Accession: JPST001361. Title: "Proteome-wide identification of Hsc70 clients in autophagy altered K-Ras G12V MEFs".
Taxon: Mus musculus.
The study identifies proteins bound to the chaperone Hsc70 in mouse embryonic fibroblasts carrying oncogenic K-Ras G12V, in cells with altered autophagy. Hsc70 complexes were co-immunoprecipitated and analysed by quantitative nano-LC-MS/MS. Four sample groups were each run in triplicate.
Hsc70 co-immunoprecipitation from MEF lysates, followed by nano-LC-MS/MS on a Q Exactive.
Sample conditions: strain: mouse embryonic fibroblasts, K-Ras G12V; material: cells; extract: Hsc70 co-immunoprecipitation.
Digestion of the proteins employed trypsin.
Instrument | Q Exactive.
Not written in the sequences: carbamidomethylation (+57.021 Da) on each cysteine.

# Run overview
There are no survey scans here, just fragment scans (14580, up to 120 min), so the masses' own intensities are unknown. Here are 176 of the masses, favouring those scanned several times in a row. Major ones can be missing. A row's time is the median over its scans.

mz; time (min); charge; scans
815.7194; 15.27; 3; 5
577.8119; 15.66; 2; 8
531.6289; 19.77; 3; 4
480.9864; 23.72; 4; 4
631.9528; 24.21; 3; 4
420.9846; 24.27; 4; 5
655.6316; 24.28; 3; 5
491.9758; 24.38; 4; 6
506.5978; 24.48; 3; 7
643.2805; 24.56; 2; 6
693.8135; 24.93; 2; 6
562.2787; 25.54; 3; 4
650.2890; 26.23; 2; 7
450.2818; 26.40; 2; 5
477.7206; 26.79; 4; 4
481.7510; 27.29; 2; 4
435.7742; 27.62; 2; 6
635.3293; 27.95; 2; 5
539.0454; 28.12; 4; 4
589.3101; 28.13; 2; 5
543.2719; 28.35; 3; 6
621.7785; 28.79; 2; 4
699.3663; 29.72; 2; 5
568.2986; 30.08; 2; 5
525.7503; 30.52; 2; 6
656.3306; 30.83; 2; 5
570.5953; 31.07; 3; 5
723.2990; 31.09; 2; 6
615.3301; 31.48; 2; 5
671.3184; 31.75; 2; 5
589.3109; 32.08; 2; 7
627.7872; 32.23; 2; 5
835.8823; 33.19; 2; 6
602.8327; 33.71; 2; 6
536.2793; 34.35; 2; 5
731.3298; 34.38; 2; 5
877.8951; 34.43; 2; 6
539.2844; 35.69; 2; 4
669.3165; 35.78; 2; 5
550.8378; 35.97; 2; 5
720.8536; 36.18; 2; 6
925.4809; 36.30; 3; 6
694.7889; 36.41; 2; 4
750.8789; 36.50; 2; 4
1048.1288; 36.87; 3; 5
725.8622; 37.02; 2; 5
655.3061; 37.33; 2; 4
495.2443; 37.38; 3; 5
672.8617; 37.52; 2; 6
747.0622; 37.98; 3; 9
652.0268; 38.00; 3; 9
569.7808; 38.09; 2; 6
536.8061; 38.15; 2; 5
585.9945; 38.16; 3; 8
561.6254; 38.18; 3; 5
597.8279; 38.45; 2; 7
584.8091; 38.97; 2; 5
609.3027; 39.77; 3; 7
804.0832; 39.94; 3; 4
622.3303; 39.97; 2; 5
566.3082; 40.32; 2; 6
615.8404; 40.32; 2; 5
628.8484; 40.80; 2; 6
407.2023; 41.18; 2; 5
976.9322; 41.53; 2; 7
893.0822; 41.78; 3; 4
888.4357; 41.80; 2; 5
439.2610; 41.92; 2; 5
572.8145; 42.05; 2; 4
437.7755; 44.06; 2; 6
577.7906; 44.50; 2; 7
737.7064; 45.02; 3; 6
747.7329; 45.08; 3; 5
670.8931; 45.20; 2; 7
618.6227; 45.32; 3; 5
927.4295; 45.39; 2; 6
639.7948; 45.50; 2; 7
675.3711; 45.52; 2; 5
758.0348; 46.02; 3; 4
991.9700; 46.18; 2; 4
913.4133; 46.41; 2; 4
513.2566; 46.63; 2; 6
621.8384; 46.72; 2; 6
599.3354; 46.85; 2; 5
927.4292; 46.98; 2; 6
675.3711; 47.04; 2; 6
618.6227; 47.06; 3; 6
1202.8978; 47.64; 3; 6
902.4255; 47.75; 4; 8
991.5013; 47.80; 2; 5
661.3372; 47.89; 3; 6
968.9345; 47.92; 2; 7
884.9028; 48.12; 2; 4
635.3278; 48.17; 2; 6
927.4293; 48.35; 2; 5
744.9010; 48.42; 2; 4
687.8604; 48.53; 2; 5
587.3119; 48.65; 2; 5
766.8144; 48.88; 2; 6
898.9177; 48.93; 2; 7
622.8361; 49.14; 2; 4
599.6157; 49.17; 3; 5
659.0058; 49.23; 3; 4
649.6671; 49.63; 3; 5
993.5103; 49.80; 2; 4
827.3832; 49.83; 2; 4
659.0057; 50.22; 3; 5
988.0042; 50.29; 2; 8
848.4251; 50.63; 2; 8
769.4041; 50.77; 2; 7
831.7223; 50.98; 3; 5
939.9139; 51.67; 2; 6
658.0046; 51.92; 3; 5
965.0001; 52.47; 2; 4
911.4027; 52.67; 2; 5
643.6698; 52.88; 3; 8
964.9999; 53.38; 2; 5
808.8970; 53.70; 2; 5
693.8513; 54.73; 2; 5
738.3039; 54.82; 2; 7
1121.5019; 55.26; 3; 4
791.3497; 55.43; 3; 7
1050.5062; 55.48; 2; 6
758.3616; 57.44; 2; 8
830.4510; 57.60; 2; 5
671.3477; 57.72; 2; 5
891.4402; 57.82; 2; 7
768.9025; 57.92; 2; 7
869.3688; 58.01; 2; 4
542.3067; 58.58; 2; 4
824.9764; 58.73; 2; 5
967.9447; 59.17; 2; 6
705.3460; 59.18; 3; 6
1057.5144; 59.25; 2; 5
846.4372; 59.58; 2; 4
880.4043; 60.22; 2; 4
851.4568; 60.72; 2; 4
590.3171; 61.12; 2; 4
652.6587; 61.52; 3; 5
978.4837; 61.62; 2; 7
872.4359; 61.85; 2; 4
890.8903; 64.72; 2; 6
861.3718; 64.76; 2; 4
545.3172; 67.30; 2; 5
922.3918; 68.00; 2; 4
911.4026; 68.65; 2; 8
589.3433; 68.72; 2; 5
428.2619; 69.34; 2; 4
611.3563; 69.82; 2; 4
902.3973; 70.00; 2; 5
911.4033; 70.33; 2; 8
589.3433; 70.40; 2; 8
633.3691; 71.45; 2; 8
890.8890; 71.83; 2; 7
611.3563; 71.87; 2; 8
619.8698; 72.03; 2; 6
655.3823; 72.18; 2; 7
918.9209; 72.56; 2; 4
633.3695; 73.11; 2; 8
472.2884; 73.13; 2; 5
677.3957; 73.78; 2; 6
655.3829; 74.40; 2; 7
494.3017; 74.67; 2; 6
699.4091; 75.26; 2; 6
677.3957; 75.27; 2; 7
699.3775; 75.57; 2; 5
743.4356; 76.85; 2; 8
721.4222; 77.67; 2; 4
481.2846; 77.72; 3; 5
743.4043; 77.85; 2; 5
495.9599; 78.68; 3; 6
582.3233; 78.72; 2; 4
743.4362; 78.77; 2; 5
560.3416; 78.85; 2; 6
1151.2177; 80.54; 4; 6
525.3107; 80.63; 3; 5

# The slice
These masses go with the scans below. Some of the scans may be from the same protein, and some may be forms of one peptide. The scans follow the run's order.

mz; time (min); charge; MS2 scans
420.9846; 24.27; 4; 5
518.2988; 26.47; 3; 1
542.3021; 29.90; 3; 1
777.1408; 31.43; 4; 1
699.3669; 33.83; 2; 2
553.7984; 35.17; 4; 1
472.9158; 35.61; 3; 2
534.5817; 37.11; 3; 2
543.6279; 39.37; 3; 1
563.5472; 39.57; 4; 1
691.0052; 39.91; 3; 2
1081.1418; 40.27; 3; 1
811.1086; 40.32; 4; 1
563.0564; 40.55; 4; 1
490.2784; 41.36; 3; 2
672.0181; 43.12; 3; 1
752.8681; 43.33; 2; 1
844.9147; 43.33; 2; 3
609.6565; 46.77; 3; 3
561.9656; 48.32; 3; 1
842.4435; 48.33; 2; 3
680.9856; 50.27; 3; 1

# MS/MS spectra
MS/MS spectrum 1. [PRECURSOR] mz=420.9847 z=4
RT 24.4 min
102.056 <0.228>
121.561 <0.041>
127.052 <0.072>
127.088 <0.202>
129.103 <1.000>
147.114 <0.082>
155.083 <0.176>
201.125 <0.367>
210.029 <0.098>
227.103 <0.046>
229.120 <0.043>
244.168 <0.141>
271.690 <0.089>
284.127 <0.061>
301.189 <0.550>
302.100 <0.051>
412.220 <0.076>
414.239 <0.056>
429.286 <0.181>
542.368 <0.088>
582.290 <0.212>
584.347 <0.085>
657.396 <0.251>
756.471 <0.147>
Labelled peaks: y1 (147.114); y2 (244.168); y3 (301.189); y4 (429.286); y5 (542.368); y5++ (271.690); y6 (657.396); y7 (756.471); y11++ (584.347); b2 (229.120); y1-H2O (129.103); a2 (201.125); int. GP-CO (127.088); int. GP (155.083); int. PE (227.103); int. GPE (284.127); int. EGD (302.100); int. KGPE (412.220); int. GDIK (414.239); immonium E (102.056)
Call: VEGDIKGPEVDIKGPK
Assignment confidence: 0.45
Alternative assignments: VEGDLKGPEVDIKGPK [0.45]
Leucine and isoleucine cannot be told apart here.

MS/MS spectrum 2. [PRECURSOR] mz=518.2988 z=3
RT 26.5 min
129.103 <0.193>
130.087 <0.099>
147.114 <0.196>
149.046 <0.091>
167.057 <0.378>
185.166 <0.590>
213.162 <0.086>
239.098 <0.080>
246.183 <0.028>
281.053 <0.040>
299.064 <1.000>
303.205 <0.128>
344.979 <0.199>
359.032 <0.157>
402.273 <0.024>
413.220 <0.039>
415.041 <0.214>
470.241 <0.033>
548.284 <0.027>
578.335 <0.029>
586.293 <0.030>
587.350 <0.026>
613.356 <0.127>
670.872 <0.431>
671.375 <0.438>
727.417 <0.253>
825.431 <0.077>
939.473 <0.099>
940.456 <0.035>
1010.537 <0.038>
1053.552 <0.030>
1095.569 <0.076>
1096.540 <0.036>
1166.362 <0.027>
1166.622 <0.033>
Labelled peaks: y1 (147.114); y2 (246.183); y3 (303.205); y4 (402.273); y6 (587.350); y13++ (613.356); y14++ (670.872); y15++ (727.417); b2 (213.162); y1-H2O (129.103); y1-NH3 (130.087); a2 (185.166); y14++ isotope (671.375)
Call: VLDAVRGSPAANVGVK
Assignment confidence: 0.99

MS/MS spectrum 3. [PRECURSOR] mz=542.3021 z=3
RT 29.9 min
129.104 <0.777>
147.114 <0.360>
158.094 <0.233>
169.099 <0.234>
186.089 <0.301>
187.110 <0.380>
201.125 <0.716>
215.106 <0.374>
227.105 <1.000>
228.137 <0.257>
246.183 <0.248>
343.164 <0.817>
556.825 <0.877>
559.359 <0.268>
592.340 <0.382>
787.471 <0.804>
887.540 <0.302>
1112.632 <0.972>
Labelled peaks: y1 (147.114); y2 (246.183); y5 (559.359); y7 (787.471); y10 (1112.632); y10++ (556.825); y11++ (592.340); b2 (215.106); y1-H2O (129.104); a2 (187.110); int. NA-CO (158.094); int. AP (169.099); int. NA (186.089); int. PE (227.105); int. IN (228.137); int. DIN (343.164)
Call: VDINAPEVEVQGKVK
Assignment confidence: 0.99

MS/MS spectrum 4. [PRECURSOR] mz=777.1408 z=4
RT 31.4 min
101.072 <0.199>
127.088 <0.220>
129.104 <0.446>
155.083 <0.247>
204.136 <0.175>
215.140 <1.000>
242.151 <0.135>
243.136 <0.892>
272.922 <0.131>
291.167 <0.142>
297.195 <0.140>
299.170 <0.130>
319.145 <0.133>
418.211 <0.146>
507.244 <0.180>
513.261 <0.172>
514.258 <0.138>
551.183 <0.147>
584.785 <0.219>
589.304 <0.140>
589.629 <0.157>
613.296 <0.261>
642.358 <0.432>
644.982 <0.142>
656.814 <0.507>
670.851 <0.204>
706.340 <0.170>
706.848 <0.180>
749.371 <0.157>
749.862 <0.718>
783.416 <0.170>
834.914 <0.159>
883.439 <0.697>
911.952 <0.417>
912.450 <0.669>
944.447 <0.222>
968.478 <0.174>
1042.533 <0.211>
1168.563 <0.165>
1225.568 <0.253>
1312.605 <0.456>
Labelled peaks: y2 (204.136); y3 (291.167); y5 (507.244); y7 (749.371); y11 (1168.563); y11++ (584.785); y12 (1225.568); y12++ (613.296); y13 (1312.605); y13++ (656.814); y14++ (706.340); y15++ (749.862); y17++ (834.914); y18++ (883.439); y18+++ (589.304); y19++ (911.952); b2 (243.136); b5 (514.258); b6 (642.358); b11 (1042.533); b14++ (670.851); y1-H2O (129.104); b10-NH3 (968.478); a2 (215.140); int. GP-CO (127.088); int. GP (155.083); int. LQ (242.151); int. GLQ (299.170); immonium Q (101.072); y14++ isotope (706.848); y19++ isotope (912.450)
Call: IEGDVKGGQTGLQGPGLSVSGPQGHLESESGK
Assignment confidence: 0.99

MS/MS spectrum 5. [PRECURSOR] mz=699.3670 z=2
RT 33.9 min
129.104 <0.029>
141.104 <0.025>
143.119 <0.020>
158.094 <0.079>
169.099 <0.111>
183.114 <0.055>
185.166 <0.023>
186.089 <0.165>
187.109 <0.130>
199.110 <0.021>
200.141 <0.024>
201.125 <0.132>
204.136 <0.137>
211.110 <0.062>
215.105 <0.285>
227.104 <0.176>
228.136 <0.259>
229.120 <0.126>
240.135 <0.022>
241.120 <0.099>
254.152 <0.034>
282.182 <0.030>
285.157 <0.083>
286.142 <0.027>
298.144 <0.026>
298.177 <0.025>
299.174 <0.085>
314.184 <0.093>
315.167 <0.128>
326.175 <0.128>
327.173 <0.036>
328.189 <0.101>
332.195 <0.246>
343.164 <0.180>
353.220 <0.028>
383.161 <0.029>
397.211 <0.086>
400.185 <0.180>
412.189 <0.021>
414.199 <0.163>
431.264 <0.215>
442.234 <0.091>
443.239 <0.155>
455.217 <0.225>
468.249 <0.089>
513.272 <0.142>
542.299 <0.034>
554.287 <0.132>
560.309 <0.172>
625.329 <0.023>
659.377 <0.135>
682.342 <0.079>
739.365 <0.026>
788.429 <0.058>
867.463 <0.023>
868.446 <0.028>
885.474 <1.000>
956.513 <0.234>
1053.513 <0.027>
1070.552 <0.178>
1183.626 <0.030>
Against scan 3, this peptide measures about 227.17 Da lighter. Recurring here: that scan's b2. Moved by the same mass, divided by the ion's charge: that scan's y5 to 332.195 (y3 here), y7 to 560.309 (y5 here), y10 to 885.474 (y8 here), y10++ to 443.239 (y8++ here).
Labelled peaks: y2 (204.136); y3 (332.195); y4 (431.264); y5 (560.309); y6 (659.377); y7 (788.429); y8 (885.474); y8++ (443.239); y9 (956.513); y10 (1070.552); y11 (1183.626); b2 (215.105); b3 (328.189); b4 (442.234); b5 (513.272); b7 (739.365); y1-H2O (129.104); y3-H2O (314.184); y3-NH3 (315.167); y5-H2O (542.299); y8-H2O (867.463); y8-NH3 (868.446); y10-NH3 (1053.513); a2 (187.109); int. AP-CO (141.104); int. NA-CO (158.094); int. AP (169.099); int. NA (186.089); int. PE-CO (199.110); int. IN-CO (200.141); int. DI-CO (201.125); int. PE (227.104); int. IN (228.136); int. DI (229.120); int. VQG (285.157); int. APE (298.144); int. INA (299.174); int. PEV (326.175); int. DIN (343.164); int. APEV (397.211); int. DINA (414.199); int. PEVE (455.217); int. PEVEV (554.287); int. PEVEVQ (682.342)
Call: VDINAPEVEVQGK
Assignment confidence: 0.99

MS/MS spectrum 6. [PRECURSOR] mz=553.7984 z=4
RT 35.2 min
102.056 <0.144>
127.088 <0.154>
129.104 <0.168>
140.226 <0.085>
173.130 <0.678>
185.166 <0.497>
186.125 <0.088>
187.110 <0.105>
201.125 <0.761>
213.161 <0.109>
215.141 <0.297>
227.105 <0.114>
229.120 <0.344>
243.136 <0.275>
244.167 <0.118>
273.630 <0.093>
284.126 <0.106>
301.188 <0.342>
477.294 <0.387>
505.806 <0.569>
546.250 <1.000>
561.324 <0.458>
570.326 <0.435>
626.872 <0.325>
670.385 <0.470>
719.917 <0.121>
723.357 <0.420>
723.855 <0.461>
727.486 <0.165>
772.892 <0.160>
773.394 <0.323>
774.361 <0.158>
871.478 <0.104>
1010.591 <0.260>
Labelled peaks: y2 (244.167); y3 (301.188); y4++ (215.141); y7 (727.486); y9++ (477.294); y10 (1010.591); y10++ (505.806); y11++ (570.326); y12++ (626.872); y13++ (670.385); y14++ (719.917); y17++ (871.478); b2 (229.120); b7 (774.361); y1-H2O (129.104); y11-H2O++ (561.324); a2 (201.125); int. GK (186.125); int. VS (187.110); int. PE (227.105); int. IE (243.136); int. EGP (284.126); immonium E (102.056)
Call: LDIETSDVSLEGPEGKLKGPK
Assignment confidence: 0.99

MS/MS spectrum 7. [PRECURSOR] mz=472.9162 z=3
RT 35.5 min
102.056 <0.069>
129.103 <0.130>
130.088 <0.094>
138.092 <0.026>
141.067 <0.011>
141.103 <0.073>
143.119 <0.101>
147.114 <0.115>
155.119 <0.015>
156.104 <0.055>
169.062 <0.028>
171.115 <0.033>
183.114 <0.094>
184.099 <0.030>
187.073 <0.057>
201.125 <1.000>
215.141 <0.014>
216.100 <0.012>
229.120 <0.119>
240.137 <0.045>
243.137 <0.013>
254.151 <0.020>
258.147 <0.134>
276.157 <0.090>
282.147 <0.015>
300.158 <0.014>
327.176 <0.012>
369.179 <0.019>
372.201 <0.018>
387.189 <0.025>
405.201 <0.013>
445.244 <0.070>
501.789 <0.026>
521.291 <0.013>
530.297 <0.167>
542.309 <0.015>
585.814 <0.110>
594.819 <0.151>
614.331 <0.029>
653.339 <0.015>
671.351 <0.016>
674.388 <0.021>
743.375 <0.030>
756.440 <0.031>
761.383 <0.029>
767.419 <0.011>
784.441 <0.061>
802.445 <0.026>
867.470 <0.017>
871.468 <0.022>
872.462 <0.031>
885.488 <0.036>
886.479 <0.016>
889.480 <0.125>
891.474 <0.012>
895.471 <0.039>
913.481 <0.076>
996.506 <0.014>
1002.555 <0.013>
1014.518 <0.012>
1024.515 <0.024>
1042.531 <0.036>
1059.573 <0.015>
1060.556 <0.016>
Labelled peaks: y1 (147.114); y2 (276.157); y3 (405.201); y5 (674.388); y6 (802.445); y7 (889.480); y7++ (445.244); y8++ (501.789); y9++ (530.297); y10++ (594.819); b2 (229.120); y1-H2O (129.103); y1-NH3 (130.088); y2-H2O (258.147); y3-H2O (387.189); y6-H2O (784.441); y7-H2O (871.468); y7-NH3 (872.462); y9-H2O++ (521.291); y10-H2O++ (585.814); a2 (201.125); int. GL-CO (143.119); int. EG-H2O (169.062); int. GL (171.115); int. EG (187.073); int. LE-CO (215.141); int. SQ (216.100); int. LE (243.137); int. LEG-H2O (282.147); int. LEG (300.158); int. SQR (372.201); immonium E (102.056)
Call: DLEGLSQRLEEK
Assignment confidence: 0.99

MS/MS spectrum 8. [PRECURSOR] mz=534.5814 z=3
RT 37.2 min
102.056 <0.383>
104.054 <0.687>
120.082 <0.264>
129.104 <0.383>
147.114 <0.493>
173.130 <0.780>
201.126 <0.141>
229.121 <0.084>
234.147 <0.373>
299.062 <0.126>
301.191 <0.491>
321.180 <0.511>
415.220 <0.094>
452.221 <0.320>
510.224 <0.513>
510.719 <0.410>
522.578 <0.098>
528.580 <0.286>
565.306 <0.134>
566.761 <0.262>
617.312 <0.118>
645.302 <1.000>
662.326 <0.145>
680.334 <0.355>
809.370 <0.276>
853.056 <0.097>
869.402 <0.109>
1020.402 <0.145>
Labelled peaks: y1 (147.114); y2 (234.147); y3 (321.180); y4 (452.221); y5 (565.306); y6 (680.334); y7 (809.370); b5 (662.326); y1-H2O (129.104); b5-NH3 (645.302); b8-H2O++ (510.224); b9-H2O++ (566.761); precursor-H2O+++ (528.580); int. DL-CO (201.126); int. DL (229.121); immonium E (102.056); immonium M (104.054); immonium F (120.082)
Call: QFRTEMEDLMSSK
Assignment confidence: 0.99

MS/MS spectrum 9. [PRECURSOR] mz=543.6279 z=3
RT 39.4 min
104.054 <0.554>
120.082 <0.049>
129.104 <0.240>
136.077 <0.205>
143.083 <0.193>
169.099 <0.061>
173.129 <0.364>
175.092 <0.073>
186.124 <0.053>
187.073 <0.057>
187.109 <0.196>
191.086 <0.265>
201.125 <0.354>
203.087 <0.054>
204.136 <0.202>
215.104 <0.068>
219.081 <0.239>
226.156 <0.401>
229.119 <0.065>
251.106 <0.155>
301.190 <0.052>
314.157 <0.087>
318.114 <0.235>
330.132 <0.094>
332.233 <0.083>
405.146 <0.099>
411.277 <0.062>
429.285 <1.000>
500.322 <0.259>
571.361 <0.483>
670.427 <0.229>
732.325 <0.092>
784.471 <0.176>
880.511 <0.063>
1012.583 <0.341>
Labelled peaks: y2 (204.136); y3 (332.233); y4 (429.285); y5 (500.322); y6 (571.361); y7 (670.427); y8 (784.471); y10 (1012.583); b2 (201.125); b7 (732.325); y1-H2O (129.104); y2-H2O (186.124); y2-NH3 (187.109); y4-H2O (411.277); b3-H2O (314.157); a2 (173.129); int. AA (143.083); int. AP (169.099); int. MA-CO (175.092); int. AD (187.073); int. SM-CO (191.086); int. MA (203.087); int. DV (215.104); int. SM (219.081); int. PK (226.156); int. DL (229.119); int. MAD (318.114); int. DVD (330.132); int. SMAD (405.146); immonium M (104.054)
Call: ISMADVDLNVAAPKGK
Assignment confidence: 0.99

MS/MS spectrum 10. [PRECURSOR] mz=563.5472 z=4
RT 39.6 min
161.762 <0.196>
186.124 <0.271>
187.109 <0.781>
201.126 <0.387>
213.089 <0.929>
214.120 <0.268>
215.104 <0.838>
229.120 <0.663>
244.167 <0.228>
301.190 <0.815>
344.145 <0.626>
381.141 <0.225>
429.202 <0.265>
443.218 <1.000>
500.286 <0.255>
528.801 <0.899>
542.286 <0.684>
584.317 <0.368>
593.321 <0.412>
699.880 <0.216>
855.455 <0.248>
Labelled peaks: y2 (244.167); y3 (301.190); y9++ (500.286); y10++ (528.801); y11++ (593.321); y13++ (699.880); y16++ (855.455); b2 (215.104); b4 (443.218); b5 (542.286); y11-H2O++ (584.317); a2 (187.109); int. KG (186.124); int. DI-CO (201.126); int. PD (213.089); int. VN (214.120); int. DI (229.120); int. DID (344.145)
Call: VDIDVPDVNVEGPDMKVKGPK
Assignment confidence: 0.90

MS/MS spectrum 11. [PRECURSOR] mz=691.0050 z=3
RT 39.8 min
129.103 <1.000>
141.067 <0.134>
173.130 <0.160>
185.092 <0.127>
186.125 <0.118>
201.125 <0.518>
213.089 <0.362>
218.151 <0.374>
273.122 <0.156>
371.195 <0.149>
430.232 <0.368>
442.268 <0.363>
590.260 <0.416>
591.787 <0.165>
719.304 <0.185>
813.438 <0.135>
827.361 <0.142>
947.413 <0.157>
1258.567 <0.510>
Labelled peaks: y2 (218.151); y4 (430.232); y5 (590.260); y6 (719.304); y8 (947.413); y11 (1258.567); b3 (273.122); b8 (813.438); y1-H2O (129.103); y2-NH3 (201.125); b2-H2O (141.067); int. PD-CO (185.092); int. PD (213.089); int. VDVK (442.268)
Call: GTNVDVKVPDVDLECPDAK
Assignment confidence: 0.90

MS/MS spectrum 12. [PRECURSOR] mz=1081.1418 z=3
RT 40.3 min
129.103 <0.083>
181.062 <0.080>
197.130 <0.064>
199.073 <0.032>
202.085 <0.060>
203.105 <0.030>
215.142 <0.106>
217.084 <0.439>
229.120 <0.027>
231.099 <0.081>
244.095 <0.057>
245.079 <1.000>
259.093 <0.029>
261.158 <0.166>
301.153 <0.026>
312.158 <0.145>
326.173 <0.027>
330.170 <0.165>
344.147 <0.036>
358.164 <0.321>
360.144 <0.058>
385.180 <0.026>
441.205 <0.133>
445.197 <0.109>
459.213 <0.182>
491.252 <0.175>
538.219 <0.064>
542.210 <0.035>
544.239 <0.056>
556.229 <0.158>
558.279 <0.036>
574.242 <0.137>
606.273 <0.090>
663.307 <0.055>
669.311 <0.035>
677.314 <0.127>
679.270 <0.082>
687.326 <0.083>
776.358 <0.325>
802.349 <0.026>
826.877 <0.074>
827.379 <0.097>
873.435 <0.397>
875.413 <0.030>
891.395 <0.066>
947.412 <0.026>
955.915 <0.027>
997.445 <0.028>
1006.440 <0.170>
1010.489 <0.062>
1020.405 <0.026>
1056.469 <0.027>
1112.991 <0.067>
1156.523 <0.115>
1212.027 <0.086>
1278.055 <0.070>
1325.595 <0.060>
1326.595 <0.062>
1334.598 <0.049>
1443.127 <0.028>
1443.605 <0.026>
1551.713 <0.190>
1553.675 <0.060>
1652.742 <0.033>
Labelled peaks: y2 (261.158); y4 (491.252); y5 (606.273); y6 (677.314); y8 (873.435); y9 (1010.489); y12 (1325.595); y12++ (663.307); y14 (1551.713); y14++ (776.358); y15 (1652.742); y15++ (826.877); y16++ (891.395); y17++ (955.915); y18++ (1006.440); y20++ (1112.991); y21++ (1156.523); y23++ (1278.055); y24++ (1334.598); b2 (245.079); b3 (358.164); b4 (459.213); b5 (574.242); b6 (687.326); b7 (802.349); y1-H2O (129.103); y17-NH3++ (947.412); y18-H2O++ (997.445); y22-NH3++ (1212.027); b4-H2O (441.205); b5-H2O (556.229); b6-H2O (669.311); b13-NH3 (1443.605); a2 (217.084); a3 (330.170); int. PV (197.130); int. SN (202.085); int. TE-CO (203.105); int. LT (215.142); int. DL (229.120); int. TE (231.099); int. DQ (244.095); int. EE (259.093); int. SNV (301.153); int. DLD (344.147); int. TEE (360.144); int. TDLD (445.197); int. PEGEE (542.210); int. PEGEEH (679.270); y15++ isotope (827.379); y12 isotope (1326.595)
Call: DELTDLDQSNVTEETPEGEEHPVADTENK
Assignment confidence: 0.99

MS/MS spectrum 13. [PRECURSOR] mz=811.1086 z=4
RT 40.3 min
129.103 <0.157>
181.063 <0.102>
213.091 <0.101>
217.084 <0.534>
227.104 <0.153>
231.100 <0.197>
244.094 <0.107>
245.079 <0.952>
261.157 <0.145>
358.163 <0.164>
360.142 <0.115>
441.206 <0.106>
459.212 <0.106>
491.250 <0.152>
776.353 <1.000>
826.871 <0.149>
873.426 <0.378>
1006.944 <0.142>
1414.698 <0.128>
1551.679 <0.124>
The same neutral mass as scan 12, in a different charge state and at about the same time. The peaks in common include that scan's b3, b4, y2, y4, y8, y14, y14++ and y15++.
Labelled peaks: y2 (261.157); y4 (491.250); y8 (873.426); y14 (1551.679); y14++ (776.353); y15++ (826.871); b2 (245.079); b3 (358.163); b4 (459.212); y1-H2O (129.103); b4-H2O (441.206); a2 (217.084); int. PE (227.104); int. TE (231.100); int. DQ (244.094); int. TEE (360.142)
Call: DELTDLDQSNVTEETPEGEEHPVADTENK
Assignment confidence: 0.90

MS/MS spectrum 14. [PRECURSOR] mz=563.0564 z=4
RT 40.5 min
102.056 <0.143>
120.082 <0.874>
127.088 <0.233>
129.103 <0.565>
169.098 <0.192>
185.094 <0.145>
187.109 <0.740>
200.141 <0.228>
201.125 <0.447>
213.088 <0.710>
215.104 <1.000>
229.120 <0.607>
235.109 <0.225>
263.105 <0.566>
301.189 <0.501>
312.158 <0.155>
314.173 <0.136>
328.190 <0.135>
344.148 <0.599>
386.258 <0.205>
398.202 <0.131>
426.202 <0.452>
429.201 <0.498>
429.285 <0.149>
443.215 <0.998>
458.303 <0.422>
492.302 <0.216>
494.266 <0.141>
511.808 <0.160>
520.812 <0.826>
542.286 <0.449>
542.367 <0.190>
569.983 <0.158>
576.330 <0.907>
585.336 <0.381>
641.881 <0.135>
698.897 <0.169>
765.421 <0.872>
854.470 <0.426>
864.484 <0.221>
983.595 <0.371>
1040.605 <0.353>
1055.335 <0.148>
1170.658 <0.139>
Labelled peaks: y3 (301.189); y4 (429.285); y5 (542.367); y7++ (386.258); y9 (983.595); y9++ (492.302); y10 (1040.605); y10++ (520.812); y11++ (585.336); y12++ (641.881); y13++ (698.897); y16++ (854.470); y16+++ (569.983); b2 (215.104); b3 (328.190); b4 (443.215); b5 (542.286); y1-H2O (129.103); y10-H2O++ (511.808); y11-H2O++ (576.330); a2 (187.109); int. PD-CO (185.094); int. DI-CO (201.125); int. PD (213.088); int. DI (229.120); int. DVP (312.158); int. DID (344.148); int. PDVN (426.202); immonium E (102.056)
Call: VDIDVPDVNIEGPDTKLKGPK
Assignment confidence: 0.99

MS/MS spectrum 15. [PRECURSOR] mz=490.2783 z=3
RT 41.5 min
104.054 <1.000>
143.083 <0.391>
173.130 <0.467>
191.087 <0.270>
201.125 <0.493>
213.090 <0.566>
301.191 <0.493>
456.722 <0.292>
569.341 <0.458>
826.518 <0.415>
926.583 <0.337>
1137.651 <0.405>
Labelled peaks: y3 (301.191); y8 (826.518); y11 (1137.651); y11++ (569.341); b2 (201.125); a2 (173.130); int. PD (213.090); immonium M (104.054)
Call: ISMPDVGLNLKGPK
Assignment confidence: 0.90

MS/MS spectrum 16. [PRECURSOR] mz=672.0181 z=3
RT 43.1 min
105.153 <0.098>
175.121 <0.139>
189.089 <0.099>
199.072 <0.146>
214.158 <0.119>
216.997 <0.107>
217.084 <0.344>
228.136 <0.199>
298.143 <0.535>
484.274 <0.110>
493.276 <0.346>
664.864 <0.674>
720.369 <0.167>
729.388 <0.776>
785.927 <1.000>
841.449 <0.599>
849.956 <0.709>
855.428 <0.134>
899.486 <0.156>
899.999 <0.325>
Labelled peaks: y1 (175.121); y8++ (493.276); y11++ (664.864); y12++ (729.388); y13++ (785.927); y14++ (849.956); y15++ (899.486); b2 (217.084); y7-NH3 (855.428); y14-NH3++ (841.449); b2-H2O (199.072); b3-H2O (298.143); a2 (189.089); int. VQ (228.136)
Call: DTVQLETLELPQGCVRR
Assignment confidence: 0.90

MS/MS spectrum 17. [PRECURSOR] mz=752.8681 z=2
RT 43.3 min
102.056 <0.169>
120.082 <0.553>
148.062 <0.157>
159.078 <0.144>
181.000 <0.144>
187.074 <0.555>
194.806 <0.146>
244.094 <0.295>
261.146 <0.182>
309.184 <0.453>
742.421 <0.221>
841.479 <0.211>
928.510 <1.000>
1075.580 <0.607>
Labelled peaks: y1 (148.062); y2 (261.146); y6 (742.421); y7 (841.479); y8 (928.510); y9 (1075.580); b2 (187.074); b3 (244.094); a2 (159.078); immonium E (102.056); immonium F (120.082)
Call: GEGGEFSVDRPIIE
Assignment confidence: 0.99

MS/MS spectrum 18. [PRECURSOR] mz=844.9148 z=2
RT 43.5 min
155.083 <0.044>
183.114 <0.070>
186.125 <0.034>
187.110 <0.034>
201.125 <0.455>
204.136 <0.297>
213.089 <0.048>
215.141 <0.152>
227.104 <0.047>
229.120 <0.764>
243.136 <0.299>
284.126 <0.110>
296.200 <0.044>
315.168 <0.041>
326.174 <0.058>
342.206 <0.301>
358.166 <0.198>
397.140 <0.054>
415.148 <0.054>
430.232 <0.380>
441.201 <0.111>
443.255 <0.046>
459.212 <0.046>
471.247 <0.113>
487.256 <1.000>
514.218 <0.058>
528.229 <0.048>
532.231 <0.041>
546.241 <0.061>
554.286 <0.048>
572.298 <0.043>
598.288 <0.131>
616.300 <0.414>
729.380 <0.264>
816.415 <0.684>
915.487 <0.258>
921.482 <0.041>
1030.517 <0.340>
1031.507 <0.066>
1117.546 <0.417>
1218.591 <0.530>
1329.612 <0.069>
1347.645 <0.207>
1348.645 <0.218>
Labelled peaks: y2 (204.136); y4 (430.232); y5 (487.256); y6 (616.300); y7 (729.380); y8 (816.415); y9 (915.487); y10 (1030.517); y11 (1117.546); y12 (1218.591); y13 (1347.645); b2 (229.120); b3 (342.206); b4 (471.247); b5 (572.298); y2-H2O (186.125); y2-NH3 (187.110); y3-H2O (315.168); y6-H2O (598.288); y13-H2O (1329.612); b5-H2O (554.286); a2 (201.125); a4 (443.255); int. GP (155.083); int. IE-CO (215.141); int. PE (227.104); int. IE (243.136); int. EGP (284.126); int. DIE (358.166); int. DIET (459.212); y13 isotope (1348.645)
Call: LDIETSDVSLEGPEGK
Assignment confidence: 0.99

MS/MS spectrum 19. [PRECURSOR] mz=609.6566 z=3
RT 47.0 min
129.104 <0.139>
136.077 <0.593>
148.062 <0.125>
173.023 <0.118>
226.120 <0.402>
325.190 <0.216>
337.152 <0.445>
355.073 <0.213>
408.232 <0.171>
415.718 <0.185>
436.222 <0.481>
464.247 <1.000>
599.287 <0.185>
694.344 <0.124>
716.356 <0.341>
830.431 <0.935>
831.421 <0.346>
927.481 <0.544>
Labelled peaks: -
Call: no reliable match

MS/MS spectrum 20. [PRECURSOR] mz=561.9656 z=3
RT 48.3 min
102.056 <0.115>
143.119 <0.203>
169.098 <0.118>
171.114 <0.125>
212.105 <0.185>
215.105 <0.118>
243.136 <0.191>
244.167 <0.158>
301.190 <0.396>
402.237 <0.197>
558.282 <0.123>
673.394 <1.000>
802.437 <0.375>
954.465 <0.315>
Labelled peaks: y2 (244.167); y3 (301.190); y4 (402.237); y7 (673.394); y8 (802.437); b2 (215.105); b5 (558.282); int. PN (212.105); int. IE (243.136); immonium E (102.056)
Call: VDIETPNLEGTLTGPK
Assignment confidence: 0.90

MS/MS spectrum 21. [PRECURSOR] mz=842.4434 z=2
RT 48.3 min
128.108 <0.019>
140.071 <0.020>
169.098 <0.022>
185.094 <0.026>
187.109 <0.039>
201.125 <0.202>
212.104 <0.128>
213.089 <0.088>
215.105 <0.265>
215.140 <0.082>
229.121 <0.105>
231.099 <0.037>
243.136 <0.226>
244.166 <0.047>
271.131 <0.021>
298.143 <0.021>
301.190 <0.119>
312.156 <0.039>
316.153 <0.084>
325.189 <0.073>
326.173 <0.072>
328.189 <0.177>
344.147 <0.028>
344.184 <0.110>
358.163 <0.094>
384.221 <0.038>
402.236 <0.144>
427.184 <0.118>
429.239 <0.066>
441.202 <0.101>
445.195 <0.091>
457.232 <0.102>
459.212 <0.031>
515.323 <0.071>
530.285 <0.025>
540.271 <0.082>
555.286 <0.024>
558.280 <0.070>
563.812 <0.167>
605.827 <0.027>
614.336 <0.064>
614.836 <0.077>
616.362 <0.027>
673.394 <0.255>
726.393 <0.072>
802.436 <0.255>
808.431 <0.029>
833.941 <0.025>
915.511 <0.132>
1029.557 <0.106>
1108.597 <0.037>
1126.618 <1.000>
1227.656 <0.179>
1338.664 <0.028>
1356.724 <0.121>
The same neutral mass as scan 20, in a different charge state and at about the same time. Recurring here: scan 20's b2, b5, y2, y3, y4, y7 and y8.
Labelled peaks: y2 (244.166); y3 (301.190); y4 (402.236); y5 (515.323); y6 (616.362); y7 (673.394); y8 (802.436); y9 (915.511); y10 (1029.557); y11 (1126.618); y11++ (563.812); y12 (1227.656); y12++ (614.336); y13 (1356.724); b2 (215.105); b3 (328.189); b4 (457.232); b5 (558.280); y4-H2O (384.221); y11-H2O (1108.597); y12-NH3++ (605.827); y14-H2O++ (726.393); b5-H2O (540.271); a2 (187.109); a4 (429.239); a5 (530.285); precursor-NH3++ (833.941); int. DI-CO (201.125); int. PN (212.104); int. ET-H2O (213.089); int. TL (215.140); int. DI (229.121); int. ET (231.099); int. IE (243.136); int. PNL (325.189); int. IET-H2O (326.173); int. IET (344.184); int. DIE (358.163); int. DIET (459.212); y12++ isotope (614.836)
Call: VDIETPNLEGTLTGPK
Assignment confidence: 0.99

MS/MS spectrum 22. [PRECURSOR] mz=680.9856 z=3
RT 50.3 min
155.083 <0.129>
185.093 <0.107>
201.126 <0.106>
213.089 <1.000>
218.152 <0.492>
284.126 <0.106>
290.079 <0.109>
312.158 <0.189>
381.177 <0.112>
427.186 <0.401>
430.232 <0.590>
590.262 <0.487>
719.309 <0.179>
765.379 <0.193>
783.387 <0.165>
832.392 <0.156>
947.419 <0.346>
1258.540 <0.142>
Labelled peaks: y2 (218.152); y4 (430.232); y5 (590.262); y6 (719.309); y7 (832.392); y8 (947.419); b2 (155.083); b8 (783.387); y2-NH3 (201.126); b8-H2O (765.379); int. PS (185.093); int. PD (213.089); int. PDA (284.126); int. VPD (312.158); int. PDVD (427.186)
Call: GPSVDVEVPDVDLECPDAK
Assignment confidence: 0.90

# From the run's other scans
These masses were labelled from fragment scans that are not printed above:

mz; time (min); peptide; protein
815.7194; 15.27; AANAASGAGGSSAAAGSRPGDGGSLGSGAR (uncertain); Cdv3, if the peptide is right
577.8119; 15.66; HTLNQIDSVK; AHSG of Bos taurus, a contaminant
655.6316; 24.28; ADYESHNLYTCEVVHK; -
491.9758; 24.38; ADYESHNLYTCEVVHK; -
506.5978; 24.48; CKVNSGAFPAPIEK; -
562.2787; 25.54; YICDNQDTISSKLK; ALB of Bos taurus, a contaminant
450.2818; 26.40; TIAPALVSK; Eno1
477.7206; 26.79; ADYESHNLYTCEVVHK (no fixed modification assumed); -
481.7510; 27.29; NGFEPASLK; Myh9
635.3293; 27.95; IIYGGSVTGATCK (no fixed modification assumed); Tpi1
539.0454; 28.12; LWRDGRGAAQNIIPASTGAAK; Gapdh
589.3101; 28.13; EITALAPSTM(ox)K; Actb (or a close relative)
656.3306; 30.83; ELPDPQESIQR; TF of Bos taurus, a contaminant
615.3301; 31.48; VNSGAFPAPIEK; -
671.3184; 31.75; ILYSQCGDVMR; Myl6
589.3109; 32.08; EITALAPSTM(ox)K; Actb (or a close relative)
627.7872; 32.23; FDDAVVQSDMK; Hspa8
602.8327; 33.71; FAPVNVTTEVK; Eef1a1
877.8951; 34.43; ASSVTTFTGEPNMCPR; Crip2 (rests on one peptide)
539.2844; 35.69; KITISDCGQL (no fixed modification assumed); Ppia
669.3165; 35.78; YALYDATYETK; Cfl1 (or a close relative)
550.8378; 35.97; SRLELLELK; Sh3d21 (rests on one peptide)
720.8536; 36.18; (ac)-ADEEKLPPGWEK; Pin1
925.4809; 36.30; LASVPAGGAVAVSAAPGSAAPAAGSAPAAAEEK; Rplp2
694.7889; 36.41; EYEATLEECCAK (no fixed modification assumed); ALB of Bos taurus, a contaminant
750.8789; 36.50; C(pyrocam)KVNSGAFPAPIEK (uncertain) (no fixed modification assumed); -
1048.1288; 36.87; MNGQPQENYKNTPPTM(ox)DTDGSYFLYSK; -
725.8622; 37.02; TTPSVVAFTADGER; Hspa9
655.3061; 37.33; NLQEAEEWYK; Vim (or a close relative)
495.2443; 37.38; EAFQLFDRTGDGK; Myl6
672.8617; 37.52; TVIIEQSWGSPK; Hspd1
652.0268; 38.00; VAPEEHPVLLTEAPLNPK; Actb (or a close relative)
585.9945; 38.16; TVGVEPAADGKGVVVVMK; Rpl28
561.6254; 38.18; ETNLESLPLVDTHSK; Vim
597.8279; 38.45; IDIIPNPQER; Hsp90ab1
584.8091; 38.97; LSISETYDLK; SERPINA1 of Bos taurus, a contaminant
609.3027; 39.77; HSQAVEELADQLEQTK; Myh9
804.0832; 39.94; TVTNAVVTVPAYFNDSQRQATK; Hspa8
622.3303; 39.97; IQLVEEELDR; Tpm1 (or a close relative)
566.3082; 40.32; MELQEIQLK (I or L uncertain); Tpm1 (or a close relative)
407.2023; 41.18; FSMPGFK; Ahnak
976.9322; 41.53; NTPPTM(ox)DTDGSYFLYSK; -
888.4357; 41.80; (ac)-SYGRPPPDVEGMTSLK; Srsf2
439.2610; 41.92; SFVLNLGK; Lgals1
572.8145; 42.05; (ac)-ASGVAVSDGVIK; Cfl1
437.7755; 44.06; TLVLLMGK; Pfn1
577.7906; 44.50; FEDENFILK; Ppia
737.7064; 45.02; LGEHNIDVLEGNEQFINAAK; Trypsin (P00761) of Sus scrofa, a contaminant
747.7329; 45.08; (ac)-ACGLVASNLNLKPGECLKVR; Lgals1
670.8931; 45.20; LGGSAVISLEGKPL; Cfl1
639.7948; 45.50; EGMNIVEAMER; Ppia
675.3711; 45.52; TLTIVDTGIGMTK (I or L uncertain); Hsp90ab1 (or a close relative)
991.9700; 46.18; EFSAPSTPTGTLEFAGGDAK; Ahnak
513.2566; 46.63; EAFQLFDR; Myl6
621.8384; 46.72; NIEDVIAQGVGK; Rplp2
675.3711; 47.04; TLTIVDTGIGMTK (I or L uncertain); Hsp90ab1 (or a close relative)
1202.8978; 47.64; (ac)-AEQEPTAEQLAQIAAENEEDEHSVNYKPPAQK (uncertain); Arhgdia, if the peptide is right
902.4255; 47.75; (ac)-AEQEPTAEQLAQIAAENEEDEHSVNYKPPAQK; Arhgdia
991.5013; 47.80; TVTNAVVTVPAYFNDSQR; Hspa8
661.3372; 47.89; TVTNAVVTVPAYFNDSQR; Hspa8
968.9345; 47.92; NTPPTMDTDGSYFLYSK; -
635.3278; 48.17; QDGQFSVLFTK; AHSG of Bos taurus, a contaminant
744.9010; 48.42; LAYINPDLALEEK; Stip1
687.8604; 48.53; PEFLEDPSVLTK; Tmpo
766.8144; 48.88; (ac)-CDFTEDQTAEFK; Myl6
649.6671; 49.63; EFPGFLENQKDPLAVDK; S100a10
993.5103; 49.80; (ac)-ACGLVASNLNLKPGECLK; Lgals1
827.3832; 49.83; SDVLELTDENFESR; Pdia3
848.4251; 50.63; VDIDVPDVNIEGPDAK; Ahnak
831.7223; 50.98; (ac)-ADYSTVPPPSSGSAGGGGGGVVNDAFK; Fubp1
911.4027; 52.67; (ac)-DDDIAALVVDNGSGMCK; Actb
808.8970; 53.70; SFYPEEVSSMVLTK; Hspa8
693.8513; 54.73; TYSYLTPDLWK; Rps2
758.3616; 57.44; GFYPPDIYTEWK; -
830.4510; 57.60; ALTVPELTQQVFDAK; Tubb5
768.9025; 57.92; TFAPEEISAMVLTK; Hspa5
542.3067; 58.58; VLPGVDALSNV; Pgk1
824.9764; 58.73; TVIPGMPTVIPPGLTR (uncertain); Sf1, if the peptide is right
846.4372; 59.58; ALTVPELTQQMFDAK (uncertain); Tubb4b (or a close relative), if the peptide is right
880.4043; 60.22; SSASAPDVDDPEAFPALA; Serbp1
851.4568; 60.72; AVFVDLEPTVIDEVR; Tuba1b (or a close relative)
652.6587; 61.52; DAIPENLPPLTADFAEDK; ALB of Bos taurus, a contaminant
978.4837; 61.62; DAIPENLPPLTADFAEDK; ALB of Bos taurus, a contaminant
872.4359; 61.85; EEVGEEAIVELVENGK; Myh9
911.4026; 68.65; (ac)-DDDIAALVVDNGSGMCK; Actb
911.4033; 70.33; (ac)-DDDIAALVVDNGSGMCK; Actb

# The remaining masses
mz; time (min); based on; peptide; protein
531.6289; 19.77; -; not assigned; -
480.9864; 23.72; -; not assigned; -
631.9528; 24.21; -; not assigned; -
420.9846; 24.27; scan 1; VEGDIKGPEVDIKGPK (I or L uncertain); Ahnak
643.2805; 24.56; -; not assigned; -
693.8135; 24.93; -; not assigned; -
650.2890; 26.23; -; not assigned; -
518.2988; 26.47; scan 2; VLDAVRGSPAANVGVK; TTR of Bos taurus, a contaminant
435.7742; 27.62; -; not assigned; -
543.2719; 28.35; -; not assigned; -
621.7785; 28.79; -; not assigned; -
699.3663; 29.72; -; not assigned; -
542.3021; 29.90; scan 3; VDINAPEVEVQGKVK; Ahnak
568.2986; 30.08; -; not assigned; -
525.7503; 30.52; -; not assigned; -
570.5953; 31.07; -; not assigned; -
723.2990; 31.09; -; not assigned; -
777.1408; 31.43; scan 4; IEGDVKGGQTGLQGPGLSVSGPQGHLESESGK; Ahnak
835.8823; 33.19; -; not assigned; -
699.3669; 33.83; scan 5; VDINAPEVEVQGK; Ahnak
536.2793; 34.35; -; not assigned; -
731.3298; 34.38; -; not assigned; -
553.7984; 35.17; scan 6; LDIETSDVSLEGPEGKLKGPK; Ahnak
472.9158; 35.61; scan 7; DLEGLSQRLEEK; Myh9
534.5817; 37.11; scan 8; QFRTEMEDLMSSK; Myh9
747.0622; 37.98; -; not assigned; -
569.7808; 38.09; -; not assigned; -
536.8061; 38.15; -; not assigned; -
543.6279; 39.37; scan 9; ISMADVDLNVAAPKGK; Ahnak
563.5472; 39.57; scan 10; VDIDVPDVNVEGPDMKVKGPK; Ahnak
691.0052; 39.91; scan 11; GTNVDVKVPDVDLECPDAK; Ahnak
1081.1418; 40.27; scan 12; DELTDLDQSNVTEETPEGEEHPVADTENK; a variant or close relative of Serbp1
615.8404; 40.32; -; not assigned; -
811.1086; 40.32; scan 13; DELTDLDQSNVTEETPEGEEHPVADTENK; a variant or close relative of Serbp1
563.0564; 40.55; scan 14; VDIDVPDVNIEGPDTKLKGPK; Ahnak
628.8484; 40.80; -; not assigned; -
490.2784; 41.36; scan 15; ISMPDVGLNLKGPK; Ahnak
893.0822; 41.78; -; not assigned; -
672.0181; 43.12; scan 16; DTVQLETLELPQGCVRR; Fkbp10
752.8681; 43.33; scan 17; GEGGEFSVDRPIIE; Serbp1
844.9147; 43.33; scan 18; LDIETSDVSLEGPEGK; Ahnak
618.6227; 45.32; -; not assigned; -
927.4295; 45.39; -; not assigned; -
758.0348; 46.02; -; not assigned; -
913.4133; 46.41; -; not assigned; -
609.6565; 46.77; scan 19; not assigned; -
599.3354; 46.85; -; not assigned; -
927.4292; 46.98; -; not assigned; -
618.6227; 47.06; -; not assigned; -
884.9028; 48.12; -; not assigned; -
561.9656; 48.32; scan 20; VDIETPNLEGTLTGPK; Ahnak
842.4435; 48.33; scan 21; VDIETPNLEGTLTGPK; Ahnak
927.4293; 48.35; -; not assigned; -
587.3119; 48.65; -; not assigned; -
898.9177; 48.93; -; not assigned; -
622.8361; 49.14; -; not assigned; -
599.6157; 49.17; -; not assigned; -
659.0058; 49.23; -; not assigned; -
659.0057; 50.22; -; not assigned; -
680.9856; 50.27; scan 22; GPSVDVEVPDVDLECPDAK; Ahnak
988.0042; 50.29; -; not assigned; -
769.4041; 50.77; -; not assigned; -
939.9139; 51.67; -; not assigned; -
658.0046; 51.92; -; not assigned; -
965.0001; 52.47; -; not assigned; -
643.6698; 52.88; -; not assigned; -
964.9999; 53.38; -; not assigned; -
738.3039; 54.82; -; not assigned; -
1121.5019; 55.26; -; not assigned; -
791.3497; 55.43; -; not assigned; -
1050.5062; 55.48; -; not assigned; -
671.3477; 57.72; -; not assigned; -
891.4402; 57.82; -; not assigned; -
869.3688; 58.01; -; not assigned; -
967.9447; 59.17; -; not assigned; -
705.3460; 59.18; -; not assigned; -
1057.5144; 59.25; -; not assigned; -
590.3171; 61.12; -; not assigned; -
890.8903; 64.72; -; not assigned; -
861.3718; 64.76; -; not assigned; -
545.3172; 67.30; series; probably a PEG-type polymer or detergent, one of a series with steps of C2H4O; -
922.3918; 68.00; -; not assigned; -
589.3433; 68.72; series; probably a PEG-type polymer or detergent, one of a series with steps of C2H4O; -
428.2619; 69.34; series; probably a PEG-type polymer or detergent, one of a series with steps of C2H4O; -
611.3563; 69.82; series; probably a PEG-type polymer or detergent, one of a series with steps of C2H4O; -
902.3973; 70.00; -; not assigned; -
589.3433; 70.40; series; probably a PEG-type polymer or detergent, one of a series with steps of C2H4O; -
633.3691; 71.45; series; probably a PEG-type polymer or detergent, one of a series with steps of C2H4O; -
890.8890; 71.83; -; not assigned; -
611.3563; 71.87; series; probably a PEG-type polymer or detergent, one of a series with steps of C2H4O; -
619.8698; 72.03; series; probably a PEG-type polymer or detergent, one of a series with steps of C2H4O; -
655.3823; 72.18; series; probably a PEG-type polymer or detergent, one of a series with steps of C2H4O; -
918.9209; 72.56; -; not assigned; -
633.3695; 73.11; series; probably a PEG-type polymer or detergent, one of a series with steps of C2H4O; -
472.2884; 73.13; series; probably a PEG-type polymer or detergent, one of a series with steps of C2H4O; -
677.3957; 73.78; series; probably a PEG-type polymer or detergent, one of a series with steps of C2H4O; -
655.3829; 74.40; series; probably a PEG-type polymer or detergent, one of a series with steps of C2H4O; -
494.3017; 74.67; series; probably a PEG-type polymer or detergent, one of a series with steps of C2H4O; -
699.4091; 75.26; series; probably a PEG-type polymer or detergent, one of a series with steps of C2H4O; -
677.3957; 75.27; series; probably a PEG-type polymer or detergent, one of a series with steps of C2H4O; -
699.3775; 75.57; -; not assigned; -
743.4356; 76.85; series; probably a PEG-type polymer or detergent, one of a series with steps of C2H4O; -
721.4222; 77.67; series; probably a PEG-type polymer or detergent, one of a series with steps of C2H4O; -
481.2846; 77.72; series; probably a PEG-type polymer or detergent, one of a series with steps of C2H4O; -
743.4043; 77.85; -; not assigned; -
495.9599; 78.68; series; probably a PEG-type polymer or detergent, one of a series with steps of C2H4O; -
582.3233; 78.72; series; probably a PEG-type polymer or detergent, one of a series with steps of C2H4O; -
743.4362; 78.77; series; probably a PEG-type polymer or detergent, one of a series with steps of C2H4O; -
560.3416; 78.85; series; probably a PEG-type polymer or detergent, one of a series with steps of C2H4O; -
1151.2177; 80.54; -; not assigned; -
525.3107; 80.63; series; probably a PEG-type polymer or detergent, one of a series with steps of C2H4O; -

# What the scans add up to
- Scans 1, 3, 4, 5, 6, 9, 10, 11, 14, 15, 18, 20, 21 and 22: 13 peptides of AHNAK nucleoprotein (Ahnak, E9Q616). These scans cover residues 547-562, 575-590, 1161-1181, 1539-1559, 1698-1711, 1931-1949, 1998-2016, 2462-2477, 3113-3127, 4594-4614 and 5397-5428 of its 5656 residues.
- Scans 7 and 8: 2 peptides of Myosin-9 (Myh9, Q8VDD5). These scans cover residues 1393-1404 and 1501-1513 of its 1960 residues.
- Scans 12, 13 and 17: 2 peptides of SERPINE1 mRNA-binding protein 1 (Serbp1, Q9CY58) or of its close relatives.